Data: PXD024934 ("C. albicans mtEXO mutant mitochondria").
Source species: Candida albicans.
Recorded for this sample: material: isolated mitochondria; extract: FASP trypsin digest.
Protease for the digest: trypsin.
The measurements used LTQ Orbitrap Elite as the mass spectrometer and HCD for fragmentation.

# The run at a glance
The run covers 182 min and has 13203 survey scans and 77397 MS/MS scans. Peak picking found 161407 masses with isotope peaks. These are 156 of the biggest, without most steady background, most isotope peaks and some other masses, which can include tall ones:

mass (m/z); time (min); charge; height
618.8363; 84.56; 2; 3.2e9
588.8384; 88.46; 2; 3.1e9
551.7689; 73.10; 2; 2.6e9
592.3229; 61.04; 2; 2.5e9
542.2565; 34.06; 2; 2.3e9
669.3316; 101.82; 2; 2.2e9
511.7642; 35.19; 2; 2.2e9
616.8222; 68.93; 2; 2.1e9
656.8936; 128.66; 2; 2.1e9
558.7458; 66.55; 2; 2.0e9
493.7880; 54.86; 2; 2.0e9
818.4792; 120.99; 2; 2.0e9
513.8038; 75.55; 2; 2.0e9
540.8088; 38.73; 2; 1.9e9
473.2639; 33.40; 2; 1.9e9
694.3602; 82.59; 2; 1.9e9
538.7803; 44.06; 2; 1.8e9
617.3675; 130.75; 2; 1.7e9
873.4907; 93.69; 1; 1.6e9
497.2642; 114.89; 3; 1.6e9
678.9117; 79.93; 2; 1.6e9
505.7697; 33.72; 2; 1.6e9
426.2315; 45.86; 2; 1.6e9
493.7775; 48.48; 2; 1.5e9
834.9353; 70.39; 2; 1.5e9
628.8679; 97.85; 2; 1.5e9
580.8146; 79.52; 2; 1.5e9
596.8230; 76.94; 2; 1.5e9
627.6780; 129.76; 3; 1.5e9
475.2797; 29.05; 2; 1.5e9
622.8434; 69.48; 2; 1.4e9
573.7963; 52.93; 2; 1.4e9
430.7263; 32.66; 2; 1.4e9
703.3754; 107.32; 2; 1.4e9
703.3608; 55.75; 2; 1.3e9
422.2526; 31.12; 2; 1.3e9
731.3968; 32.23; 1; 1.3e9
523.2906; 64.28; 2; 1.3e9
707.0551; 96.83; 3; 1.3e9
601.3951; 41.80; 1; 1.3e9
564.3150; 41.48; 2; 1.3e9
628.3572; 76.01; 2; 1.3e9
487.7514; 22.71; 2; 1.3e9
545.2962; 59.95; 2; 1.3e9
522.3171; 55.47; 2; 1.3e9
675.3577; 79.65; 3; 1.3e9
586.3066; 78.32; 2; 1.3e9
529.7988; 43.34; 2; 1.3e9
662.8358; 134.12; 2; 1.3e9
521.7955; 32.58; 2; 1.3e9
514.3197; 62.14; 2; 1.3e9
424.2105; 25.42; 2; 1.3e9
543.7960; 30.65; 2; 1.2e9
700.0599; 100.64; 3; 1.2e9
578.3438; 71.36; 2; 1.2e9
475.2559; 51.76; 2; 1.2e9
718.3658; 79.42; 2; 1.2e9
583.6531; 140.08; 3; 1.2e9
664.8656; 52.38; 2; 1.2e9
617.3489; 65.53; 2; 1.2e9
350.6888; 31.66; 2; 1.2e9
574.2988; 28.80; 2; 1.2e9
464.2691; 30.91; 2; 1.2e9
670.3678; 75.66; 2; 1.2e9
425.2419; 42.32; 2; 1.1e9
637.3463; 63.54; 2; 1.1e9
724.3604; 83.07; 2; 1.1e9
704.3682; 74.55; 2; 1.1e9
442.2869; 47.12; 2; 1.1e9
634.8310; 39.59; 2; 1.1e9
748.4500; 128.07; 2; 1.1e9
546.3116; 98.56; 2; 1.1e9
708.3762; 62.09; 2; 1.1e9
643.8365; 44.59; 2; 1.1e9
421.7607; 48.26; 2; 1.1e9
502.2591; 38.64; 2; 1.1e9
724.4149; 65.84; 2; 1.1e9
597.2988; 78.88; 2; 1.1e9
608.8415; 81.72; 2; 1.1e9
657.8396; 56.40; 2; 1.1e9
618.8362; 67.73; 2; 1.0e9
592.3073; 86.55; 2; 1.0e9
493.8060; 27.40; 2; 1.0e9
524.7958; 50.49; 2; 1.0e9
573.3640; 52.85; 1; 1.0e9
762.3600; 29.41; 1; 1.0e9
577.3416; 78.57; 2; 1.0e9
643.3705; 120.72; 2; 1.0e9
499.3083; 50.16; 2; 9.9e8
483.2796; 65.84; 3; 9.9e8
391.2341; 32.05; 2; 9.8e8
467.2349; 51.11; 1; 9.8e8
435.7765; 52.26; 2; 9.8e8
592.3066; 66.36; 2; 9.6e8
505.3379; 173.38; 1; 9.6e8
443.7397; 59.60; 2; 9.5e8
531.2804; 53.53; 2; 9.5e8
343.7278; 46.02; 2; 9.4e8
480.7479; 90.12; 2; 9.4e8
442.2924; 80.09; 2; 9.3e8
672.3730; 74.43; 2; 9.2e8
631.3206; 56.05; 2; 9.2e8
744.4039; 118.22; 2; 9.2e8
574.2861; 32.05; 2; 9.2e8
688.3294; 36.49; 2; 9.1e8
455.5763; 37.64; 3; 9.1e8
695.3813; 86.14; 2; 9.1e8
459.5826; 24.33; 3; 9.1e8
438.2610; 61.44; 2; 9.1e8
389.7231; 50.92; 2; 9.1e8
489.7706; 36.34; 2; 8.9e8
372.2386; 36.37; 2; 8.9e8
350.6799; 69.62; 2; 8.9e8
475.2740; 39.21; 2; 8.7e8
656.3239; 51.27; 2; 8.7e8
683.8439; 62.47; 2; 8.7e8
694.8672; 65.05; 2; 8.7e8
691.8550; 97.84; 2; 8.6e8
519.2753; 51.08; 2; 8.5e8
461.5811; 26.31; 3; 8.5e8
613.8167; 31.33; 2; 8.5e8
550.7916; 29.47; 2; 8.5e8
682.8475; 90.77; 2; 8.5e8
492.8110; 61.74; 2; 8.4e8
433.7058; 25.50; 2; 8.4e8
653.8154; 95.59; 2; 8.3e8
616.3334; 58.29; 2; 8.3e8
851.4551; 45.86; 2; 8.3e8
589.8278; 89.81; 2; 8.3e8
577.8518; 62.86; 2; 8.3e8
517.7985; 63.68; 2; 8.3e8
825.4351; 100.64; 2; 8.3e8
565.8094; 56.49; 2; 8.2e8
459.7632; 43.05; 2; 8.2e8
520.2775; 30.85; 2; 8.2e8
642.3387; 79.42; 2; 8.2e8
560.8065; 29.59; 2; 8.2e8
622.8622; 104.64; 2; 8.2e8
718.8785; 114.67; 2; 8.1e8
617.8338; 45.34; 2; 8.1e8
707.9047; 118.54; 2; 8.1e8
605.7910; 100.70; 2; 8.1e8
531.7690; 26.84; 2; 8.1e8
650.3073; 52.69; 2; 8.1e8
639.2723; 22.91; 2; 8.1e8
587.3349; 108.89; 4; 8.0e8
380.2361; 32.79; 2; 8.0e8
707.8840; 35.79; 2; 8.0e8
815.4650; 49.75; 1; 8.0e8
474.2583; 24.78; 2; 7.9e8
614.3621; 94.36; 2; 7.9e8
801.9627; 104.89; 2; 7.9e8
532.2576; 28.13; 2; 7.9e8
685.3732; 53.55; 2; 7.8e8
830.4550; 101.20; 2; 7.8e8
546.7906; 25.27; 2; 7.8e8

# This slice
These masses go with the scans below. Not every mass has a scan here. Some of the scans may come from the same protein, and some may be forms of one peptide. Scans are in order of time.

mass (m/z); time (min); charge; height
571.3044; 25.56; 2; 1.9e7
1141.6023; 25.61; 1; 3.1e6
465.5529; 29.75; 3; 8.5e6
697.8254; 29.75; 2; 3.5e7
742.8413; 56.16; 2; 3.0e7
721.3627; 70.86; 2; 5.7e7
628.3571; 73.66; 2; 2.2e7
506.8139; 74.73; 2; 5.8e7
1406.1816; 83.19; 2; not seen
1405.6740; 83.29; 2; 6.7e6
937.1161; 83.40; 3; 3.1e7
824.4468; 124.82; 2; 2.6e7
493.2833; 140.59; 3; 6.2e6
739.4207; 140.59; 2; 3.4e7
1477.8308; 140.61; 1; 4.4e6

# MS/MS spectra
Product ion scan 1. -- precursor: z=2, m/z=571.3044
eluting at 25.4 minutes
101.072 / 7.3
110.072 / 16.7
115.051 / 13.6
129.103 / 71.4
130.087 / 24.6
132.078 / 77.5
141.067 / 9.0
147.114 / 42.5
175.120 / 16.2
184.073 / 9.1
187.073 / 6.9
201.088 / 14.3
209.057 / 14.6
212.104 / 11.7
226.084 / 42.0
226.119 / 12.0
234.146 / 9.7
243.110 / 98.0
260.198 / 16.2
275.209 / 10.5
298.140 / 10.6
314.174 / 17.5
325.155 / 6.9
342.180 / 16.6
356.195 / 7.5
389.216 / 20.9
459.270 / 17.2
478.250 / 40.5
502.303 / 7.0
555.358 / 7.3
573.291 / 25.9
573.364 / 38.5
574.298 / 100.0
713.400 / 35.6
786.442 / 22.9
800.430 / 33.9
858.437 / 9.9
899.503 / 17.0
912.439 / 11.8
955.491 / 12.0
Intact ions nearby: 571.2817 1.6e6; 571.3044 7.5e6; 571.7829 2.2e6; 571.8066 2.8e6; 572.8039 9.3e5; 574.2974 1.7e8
Proposed peptide: NQVSPNINQK
Assignment confidence: 99%
Ion assignments: 243.110 is b2; 129.103 is y1-H2O; 147.114 is y1; 226.084 is b2-NH3; 713.400 is y6; 800.430 is y7; 130.087 is y1-NH3; 389.216 is y3; 899.503 is y8; 342.180 is b3; 356.195 is int INQ; 101.072 is imm Q; 502.303 is y4; 325.155 is b3-NH3

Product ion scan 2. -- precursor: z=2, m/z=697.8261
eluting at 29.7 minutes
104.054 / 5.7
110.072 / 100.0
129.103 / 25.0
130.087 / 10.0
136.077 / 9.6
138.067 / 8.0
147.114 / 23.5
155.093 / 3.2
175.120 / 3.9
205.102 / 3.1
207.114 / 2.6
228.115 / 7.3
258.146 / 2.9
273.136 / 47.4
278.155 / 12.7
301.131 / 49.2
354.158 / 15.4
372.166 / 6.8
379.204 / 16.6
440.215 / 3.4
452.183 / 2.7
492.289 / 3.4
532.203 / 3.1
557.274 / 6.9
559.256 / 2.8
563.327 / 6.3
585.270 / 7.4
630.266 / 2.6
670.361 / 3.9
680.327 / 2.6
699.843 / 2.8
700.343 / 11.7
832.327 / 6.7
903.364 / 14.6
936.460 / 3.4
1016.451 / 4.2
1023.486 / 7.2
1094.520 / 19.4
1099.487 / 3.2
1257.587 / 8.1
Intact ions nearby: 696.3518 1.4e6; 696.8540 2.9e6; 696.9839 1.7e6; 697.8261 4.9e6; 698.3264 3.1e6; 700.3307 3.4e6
Proposed peptide: HYASGNSDAITMK
Assignment confidence: 99%
Ion assignments: 110.072 is imm H; 301.131 is b2; 273.136 is a2; 129.103 is y1-H2O; 147.114 is y1; 1094.520 is y11; 379.204 is y3; 354.158 is b3-H2O; 903.364 is b9; 278.155 is y2; 130.087 is y1-NH3; 136.077 is imm Y; 1257.587 is y12; 1023.486 is y10; 372.166 is b3; 832.327 is b8; 563.327 is y5; 104.054 is imm M; 1016.451 is b10; 492.289 is y4; 936.460 is y9; 440.215 is y8²⁺; 1099.487 is b11-H2O; 559.256 is b11²⁺; 452.183 is b9²⁺; 630.266 is b6

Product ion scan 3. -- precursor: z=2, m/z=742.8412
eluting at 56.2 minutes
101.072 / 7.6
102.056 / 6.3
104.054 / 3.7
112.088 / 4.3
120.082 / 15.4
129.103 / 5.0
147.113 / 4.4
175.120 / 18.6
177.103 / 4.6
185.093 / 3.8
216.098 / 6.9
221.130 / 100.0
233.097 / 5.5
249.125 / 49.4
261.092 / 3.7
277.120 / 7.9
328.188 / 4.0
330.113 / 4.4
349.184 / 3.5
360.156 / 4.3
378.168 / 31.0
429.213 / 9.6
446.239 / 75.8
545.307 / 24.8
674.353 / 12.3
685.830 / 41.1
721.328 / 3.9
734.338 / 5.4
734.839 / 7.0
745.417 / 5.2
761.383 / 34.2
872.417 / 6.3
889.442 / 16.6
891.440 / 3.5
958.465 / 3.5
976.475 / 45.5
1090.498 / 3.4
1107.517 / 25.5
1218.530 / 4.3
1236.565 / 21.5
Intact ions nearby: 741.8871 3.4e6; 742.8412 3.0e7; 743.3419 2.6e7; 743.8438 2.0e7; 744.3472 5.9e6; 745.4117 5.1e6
Proposed peptide: TFEMSQSEVPSSR
Assignment confidence: 99%
Ion assignments: 221.130 is a2; 446.239 is y4; 249.125 is b2; 976.475 is y9; 761.383 is y7; 378.168 is b3; 1107.517 is y10; 545.307 is y5; 1236.565 is y11; 175.120 is y1; 889.442 is y8; 120.082 is imm F; 674.353 is y6; 429.213 is y4-NH3; 277.120 is int FE; 101.072 is imm Q; 216.098 is int SQ; 102.056 is imm E; 872.417 is y8-NH3; 233.097 is int EM-CO; 112.088 is imm R-NH3; 360.156 is b3-H2O; 185.093 is int PS; 104.054 is imm M; 261.092 is int EM; 958.465 is y9-H2O; 349.184 is y3; 1090.498 is y10-NH3

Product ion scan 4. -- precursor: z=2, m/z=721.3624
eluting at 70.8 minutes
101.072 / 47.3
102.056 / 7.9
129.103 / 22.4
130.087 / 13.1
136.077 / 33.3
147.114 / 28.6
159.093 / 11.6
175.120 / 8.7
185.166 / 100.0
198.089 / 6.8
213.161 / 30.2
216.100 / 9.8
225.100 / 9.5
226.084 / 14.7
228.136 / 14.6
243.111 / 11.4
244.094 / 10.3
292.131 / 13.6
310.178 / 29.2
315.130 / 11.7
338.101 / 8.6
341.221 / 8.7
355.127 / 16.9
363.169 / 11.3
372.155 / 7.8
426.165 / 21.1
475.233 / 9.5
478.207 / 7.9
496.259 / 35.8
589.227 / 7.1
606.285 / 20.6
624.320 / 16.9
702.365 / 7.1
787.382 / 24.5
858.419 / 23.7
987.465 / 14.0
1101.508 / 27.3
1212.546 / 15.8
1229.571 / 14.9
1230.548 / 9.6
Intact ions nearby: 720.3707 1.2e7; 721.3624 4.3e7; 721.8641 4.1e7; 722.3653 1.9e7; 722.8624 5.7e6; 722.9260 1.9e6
Proposed peptide: IVQNEAYQWYK
Assignment confidence: 99%
Ion assignments: 185.166 is a2; 101.072 is imm Q; 496.259 is y3; 136.077 is imm Y; 213.161 is b2; 310.178 is y2; 147.114 is y1; 1101.508 is y8; 787.382 is y5; 858.419 is y6; 129.103 is y1-H2O; 606.285 is y9-H2O²⁺; 624.320 is y4; 1212.546 is y9-NH3; 1229.571 is y9; 226.084 is int NE-H2O; 228.136 is int VQ; 987.465 is y7; 292.131 is int YQ; 130.087 is y1-NH3; 315.130 is int NEA; 159.093 is imm W; 243.111 is int QN; 363.169 is int AYQ; 244.094 is int NE; 216.100 is int NE-CO; 341.221 is b3; 102.056 is imm E; 372.155 is int QNE

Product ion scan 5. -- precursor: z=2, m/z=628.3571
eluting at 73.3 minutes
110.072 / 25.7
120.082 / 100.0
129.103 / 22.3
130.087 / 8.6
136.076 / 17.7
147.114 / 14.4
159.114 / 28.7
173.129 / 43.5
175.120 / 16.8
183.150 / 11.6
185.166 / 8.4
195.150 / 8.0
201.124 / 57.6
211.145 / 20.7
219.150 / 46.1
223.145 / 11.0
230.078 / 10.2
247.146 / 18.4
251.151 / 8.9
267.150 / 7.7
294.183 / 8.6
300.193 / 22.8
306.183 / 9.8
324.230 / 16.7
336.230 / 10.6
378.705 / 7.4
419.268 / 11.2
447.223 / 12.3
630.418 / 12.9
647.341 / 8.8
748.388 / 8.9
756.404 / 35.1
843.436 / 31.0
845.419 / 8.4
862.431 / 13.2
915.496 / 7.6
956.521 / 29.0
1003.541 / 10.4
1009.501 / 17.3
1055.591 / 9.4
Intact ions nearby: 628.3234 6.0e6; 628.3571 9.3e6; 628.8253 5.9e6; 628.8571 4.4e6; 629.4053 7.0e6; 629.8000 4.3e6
Proposed peptide: SLVLSPQNIER
Assignment confidence: 99%
Ion assignments: 201.124 is b2; 173.129 is a2; 756.404 is y6; 843.436 is y7; 956.521 is y8; 300.193 is b3; 175.120 is y1; 1055.591 is y9; 378.705 is y6²⁺
Further peaks fit a co-eluting peptide: VFFNTSINGEK (2+), giving 147.114 is y1; 247.146 is b2; 447.223 is y4; 647.341 is y6; 748.388 is y7; 862.431 is y8; 1009.501 is y9

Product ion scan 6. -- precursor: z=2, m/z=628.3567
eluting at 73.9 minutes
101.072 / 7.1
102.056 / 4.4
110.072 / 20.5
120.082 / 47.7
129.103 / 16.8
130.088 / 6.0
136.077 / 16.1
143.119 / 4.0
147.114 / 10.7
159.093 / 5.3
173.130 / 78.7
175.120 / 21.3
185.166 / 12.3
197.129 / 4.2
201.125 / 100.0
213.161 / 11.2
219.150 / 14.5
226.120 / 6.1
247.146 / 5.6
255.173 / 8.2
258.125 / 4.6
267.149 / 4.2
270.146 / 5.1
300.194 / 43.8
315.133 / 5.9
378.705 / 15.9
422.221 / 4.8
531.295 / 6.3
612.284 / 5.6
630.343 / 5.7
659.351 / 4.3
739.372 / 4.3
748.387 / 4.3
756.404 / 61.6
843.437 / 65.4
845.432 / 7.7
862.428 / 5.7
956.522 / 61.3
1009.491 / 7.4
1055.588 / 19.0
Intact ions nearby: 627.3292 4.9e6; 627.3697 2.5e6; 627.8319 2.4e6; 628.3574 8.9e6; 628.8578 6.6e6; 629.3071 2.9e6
The same precursor as scan 5. The peaks in common include scan 5's b2, b3, y1, y6, y6²⁺, y7, y8 and y9.
Proposed peptide: SLVLSPQNIER
Assignment confidence: 99%
Ion assignments: 201.125 is b2; 173.130 is a2; 843.437 is y7; 756.404 is y6; 956.522 is y8; 300.194 is b3; 175.120 is y1; 1055.588 is y9; 378.705 is y6²⁺; 185.166 is int LV-CO; 213.161 is int LV; 101.072 is imm Q; 531.295 is y4; 226.120 is int PQ; 422.221 is y7²⁺; 102.056 is imm E; 659.351 is y5; 739.372 is y6-NH3

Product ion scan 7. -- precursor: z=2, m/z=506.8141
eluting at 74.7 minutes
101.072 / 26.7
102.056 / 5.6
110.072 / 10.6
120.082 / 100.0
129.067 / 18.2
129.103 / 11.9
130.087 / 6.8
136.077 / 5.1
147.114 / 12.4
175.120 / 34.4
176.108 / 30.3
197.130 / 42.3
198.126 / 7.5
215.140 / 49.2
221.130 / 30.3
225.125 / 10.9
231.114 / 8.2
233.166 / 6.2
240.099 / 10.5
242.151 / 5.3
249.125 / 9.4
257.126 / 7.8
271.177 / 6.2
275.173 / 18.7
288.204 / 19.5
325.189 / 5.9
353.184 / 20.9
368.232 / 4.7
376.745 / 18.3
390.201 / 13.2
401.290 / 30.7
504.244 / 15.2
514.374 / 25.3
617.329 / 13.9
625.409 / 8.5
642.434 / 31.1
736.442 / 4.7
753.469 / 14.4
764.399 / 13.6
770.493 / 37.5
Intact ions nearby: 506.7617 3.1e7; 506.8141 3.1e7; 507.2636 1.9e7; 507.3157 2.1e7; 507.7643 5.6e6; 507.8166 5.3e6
Proposed peptide: EIQQILLR
Assignment confidence: 65%
Could also be: ELQQLLLR - 35%
The I/L forms fit the peaks equally well.
Ion assignments (top candidate): 215.140 is a2; 770.493 is y6; 175.120 is y1; 642.434 is y5; 401.290 is y3; 101.072 is imm Q; 514.374 is y4; 353.184 is b3-H2O; 288.204 is y2; 753.469 is y6-NH3; 225.125 is b2-H2O; 625.409 is y5-NH3; 271.177 is y2-NH3; 102.056 is a1

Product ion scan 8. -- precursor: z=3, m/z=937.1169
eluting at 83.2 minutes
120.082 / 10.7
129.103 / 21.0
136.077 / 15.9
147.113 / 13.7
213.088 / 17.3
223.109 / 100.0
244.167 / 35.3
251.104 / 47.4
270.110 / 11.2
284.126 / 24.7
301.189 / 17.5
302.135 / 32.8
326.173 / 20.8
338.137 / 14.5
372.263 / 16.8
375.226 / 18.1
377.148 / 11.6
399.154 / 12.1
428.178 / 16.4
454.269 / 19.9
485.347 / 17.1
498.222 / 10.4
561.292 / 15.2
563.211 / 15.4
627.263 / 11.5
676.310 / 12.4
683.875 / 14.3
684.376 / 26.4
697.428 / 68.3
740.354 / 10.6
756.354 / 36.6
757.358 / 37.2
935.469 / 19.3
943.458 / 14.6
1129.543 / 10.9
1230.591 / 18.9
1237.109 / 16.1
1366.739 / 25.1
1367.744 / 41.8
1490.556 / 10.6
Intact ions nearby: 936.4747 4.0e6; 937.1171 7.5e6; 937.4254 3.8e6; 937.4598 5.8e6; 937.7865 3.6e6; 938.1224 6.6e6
Proposed peptide: SYSPGDEVELETESTSSNTVPDIKPK
Assignment confidence: 90%
Ion assignments: 223.109 is a2; 697.428 is y6; 251.104 is b2; 244.167 is y2; 129.103 is y1-H2O; 326.173 is int PDI; 454.269 is int PDIK; 485.347 is y4; 372.263 is y3; 136.077 is imm Y; 338.137 is b3; 147.113 is y1; 399.154 is int PGDE; 627.263 is int PGDEVE; 270.110 is int PGD; 498.222 is int PGDEV

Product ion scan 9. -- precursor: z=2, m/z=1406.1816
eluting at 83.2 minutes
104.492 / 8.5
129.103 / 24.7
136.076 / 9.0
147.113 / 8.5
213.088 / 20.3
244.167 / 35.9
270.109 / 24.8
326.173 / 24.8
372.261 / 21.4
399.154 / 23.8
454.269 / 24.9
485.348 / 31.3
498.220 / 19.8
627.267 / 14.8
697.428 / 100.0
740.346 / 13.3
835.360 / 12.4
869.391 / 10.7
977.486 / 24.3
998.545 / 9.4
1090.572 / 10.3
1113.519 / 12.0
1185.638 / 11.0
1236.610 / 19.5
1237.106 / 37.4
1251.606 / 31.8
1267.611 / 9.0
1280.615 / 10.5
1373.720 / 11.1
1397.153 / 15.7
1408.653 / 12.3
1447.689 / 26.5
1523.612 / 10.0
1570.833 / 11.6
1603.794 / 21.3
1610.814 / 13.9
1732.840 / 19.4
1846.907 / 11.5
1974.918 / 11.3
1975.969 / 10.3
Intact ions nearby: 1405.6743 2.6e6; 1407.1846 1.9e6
Proposed peptide: SYSPGDEVELETESTSSNTVPDIKPK with an M+2 precursor
Assignment confidence: 90%
Ion assignments: 697.428 is y6; 1237.106 is y23²⁺ isotope; 244.167 is y2; 485.348 is y4; 454.269 is int PDIK; 270.109 is int PGD; 326.173 is int PDI; 129.103 is y1-H2O; 399.154 is int PGDE; 372.261 is y3; 1603.794 is y15; 498.220 is int PGDEV; 1236.610 is y23²⁺; 1732.840 is y16; 627.267 is int PGDEVE; 835.360 is b8; 1373.720 is y13; 1185.638 is y11; 1523.612 is b14; 136.076 is imm Y; 147.113 is y1

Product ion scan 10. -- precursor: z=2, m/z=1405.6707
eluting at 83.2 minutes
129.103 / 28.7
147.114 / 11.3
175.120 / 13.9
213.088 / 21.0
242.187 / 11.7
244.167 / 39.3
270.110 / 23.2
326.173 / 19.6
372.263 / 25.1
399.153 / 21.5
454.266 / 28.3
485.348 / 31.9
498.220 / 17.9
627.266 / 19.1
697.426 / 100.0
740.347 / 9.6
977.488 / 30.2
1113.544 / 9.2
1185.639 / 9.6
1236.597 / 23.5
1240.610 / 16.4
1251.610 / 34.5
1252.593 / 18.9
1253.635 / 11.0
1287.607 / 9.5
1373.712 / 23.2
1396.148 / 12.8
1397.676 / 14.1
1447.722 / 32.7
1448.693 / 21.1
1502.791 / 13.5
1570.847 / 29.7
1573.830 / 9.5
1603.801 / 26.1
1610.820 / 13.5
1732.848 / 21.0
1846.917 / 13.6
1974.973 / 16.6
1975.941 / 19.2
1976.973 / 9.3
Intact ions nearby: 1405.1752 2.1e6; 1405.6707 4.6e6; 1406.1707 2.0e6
Proposed peptide: SYSPGDEVELETESTSSNTVPDIKPK with an M+1 precursor
Assignment confidence: 90%
Ion assignments: 697.426 is y6; 244.167 is y2; 485.348 is y4; 129.103 is y1-H2O; 454.266 is int PDIK; 1603.801 is y15; 372.263 is y3; 1236.597 is y23²⁺; 270.110 is int PGD; 1373.712 is y13; 399.153 is int PGDE; 213.088 is int PD; 1732.848 is y16; 326.173 is int PDI; 627.266 is int PGDEVE; 498.220 is int PGDEV; 1974.973 is y18; 1502.791 is y14; 1396.148 is p-H2O²⁺; 242.187 is int IK; 147.114 is y1; 1185.639 is y11

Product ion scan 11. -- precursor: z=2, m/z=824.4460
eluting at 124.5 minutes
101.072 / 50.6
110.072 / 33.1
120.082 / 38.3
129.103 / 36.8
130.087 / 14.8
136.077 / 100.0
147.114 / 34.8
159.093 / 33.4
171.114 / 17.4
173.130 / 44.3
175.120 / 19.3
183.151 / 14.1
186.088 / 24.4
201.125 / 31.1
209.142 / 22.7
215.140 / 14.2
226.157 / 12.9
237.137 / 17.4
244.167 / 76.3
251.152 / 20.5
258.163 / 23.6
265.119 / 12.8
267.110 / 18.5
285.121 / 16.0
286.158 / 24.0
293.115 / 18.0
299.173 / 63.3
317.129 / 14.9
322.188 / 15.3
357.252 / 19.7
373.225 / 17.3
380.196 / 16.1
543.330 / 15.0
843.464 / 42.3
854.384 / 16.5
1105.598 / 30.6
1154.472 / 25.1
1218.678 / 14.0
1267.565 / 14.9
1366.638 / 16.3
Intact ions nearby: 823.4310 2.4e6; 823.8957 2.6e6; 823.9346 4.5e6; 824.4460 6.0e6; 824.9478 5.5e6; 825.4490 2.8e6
Proposed peptide: LGQMLSFQDASILPK
Assignment confidence: 99%
Ion assignments: 244.167 is y2; 299.173 is b3; 101.072 is imm Q; 120.082 is imm F; 129.103 is y1-H2O; 147.114 is y1; 1105.598 is y10; 357.252 is y3; 171.114 is b2; 317.129 is int GQM; 130.087 is y1-NH3; 1218.678 is y11; 226.157 is y2-H2O

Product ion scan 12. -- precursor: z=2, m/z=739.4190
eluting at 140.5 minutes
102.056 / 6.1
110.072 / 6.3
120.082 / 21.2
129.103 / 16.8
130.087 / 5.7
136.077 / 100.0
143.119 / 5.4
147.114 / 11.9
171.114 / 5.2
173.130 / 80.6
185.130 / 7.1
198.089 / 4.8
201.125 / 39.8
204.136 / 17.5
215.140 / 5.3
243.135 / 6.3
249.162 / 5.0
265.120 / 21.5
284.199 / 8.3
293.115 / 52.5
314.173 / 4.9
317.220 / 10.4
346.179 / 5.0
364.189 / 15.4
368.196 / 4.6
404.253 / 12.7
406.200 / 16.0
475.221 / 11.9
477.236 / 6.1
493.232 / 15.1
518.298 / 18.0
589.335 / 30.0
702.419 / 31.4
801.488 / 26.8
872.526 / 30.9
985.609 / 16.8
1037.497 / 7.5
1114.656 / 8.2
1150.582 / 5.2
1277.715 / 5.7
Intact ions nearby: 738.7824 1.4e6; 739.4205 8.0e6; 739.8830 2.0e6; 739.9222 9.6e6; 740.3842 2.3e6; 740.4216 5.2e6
Proposed peptide: SIYELAVIANSLGK
Assignment confidence: 99%
Ion assignments: 136.077 is imm Y; 173.130 is a2; 293.115 is int YE; 201.125 is b2; 702.419 is y7; 872.526 is y9; 589.335 is y6; 801.488 is y8; 265.120 is int YE-CO; 518.298 is y5; 204.136 is y2; 985.609 is y10; 129.103 is y1-H2O; 406.200 is int IYE; 364.189 is b3; 493.232 is b4; 404.253 is y4; 147.114 is y1; 475.221 is b4-H2O; 317.220 is y3; 284.199 is int LAV; 1114.656 is y11; 185.130 is int LA; 243.135 is int EL; 477.236 is int YELA; 102.056 is imm E; 1277.715 is y12; 130.087 is y1-NH3; 143.119 is int AV-CO; 215.140 is int EL-CO; 171.114 is int AV; 346.179 is b3-H2O; 314.173 is int ELA

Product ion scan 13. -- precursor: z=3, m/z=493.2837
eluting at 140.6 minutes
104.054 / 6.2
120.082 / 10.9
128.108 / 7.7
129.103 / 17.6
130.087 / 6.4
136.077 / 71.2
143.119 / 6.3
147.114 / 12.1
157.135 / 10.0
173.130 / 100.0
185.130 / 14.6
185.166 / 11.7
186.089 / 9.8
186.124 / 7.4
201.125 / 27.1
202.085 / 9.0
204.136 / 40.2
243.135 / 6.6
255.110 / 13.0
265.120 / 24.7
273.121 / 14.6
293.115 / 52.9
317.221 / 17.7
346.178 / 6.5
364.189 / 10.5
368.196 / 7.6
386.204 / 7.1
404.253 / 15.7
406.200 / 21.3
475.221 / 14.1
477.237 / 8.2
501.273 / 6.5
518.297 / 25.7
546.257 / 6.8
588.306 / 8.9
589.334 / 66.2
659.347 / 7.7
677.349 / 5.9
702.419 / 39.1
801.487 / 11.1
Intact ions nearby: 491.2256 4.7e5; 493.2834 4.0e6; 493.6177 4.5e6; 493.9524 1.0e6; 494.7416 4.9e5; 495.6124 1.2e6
Same neutral mass as scan 12, in a different charge state and at about the same time. The peaks in common include that scan's y1, y2, y3, y4, y5, y6, y7 and y8.
Proposed peptide: SIYELAVIANSLGK
Assignment confidence: 99%
Ion assignments: 173.130 is a2; 136.077 is imm Y; 589.334 is y6; 293.115 is int YE; 204.136 is y2; 702.419 is y7; 201.125 is b2; 518.297 is y5; 265.120 is int YE-CO; 406.200 is int IYE; 317.221 is y3; 129.103 is y1-H2O; 404.253 is y4; 273.121 is int ANS; 185.130 is int LA; 475.221 is b4-H2O; 255.110 is int ANS-H2O; 147.114 is y1; 801.487 is y8; 364.189 is b3; 157.135 is int LA-CO; 186.089 is int AN; 202.085 is int NS; 588.306 is b5-H2O; 477.237 is int YELA; 659.347 is b6-H2O; 186.124 is y2-H2O; 386.204 is int IANS; 243.135 is int EL; 501.273 is y5-NH3; 346.178 is b3-H2O; 130.087 is y1-NH3; 677.349 is b6

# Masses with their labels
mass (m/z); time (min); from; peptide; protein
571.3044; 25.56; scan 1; NQVSPNINQK; ABC1
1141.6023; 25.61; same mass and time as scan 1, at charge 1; NQVSPNINQK; ABC1
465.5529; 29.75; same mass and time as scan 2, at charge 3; HYASGNSDAITMK; ABC1
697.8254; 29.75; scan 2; HYASGNSDAITMK; ABC1
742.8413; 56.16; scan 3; TFEMSQSEVPSSR; ABC1
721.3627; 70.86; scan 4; IVQNEAYQWYK; ABC1
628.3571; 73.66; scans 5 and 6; SLVLSPQNIER; ABC1
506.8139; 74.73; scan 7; EIQQILLR (I or L uncertain); ABC1
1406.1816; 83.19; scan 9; SYSPGDEVELETESTSSNTVPDIKPK with an M+2 precursor; ABC1
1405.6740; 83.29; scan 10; SYSPGDEVELETESTSSNTVPDIKPK with an M+1 precursor; ABC1
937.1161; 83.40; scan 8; SYSPGDEVELETESTSSNTVPDIKPK; ABC1
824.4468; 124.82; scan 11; LGQMLSFQDASILPK; ABC1
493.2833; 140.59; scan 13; SIYELAVIANSLGK; ABC1
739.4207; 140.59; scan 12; SIYELAVIANSLGK; ABC1
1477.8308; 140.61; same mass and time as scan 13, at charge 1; SIYELAVIANSLGK; ABC1

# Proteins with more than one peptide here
- Scans 1, 2, 3, 4, 5, 6, 7, 8, 9, 10, 11, 12 and 13: 9 peptides of Protein kinase (ABC1, A0A1D8PCI9). These scans cover residues 6-19, 27-37, 68-77, 94-119, 123-135, 160-183 and 198-220 of its 566 residues.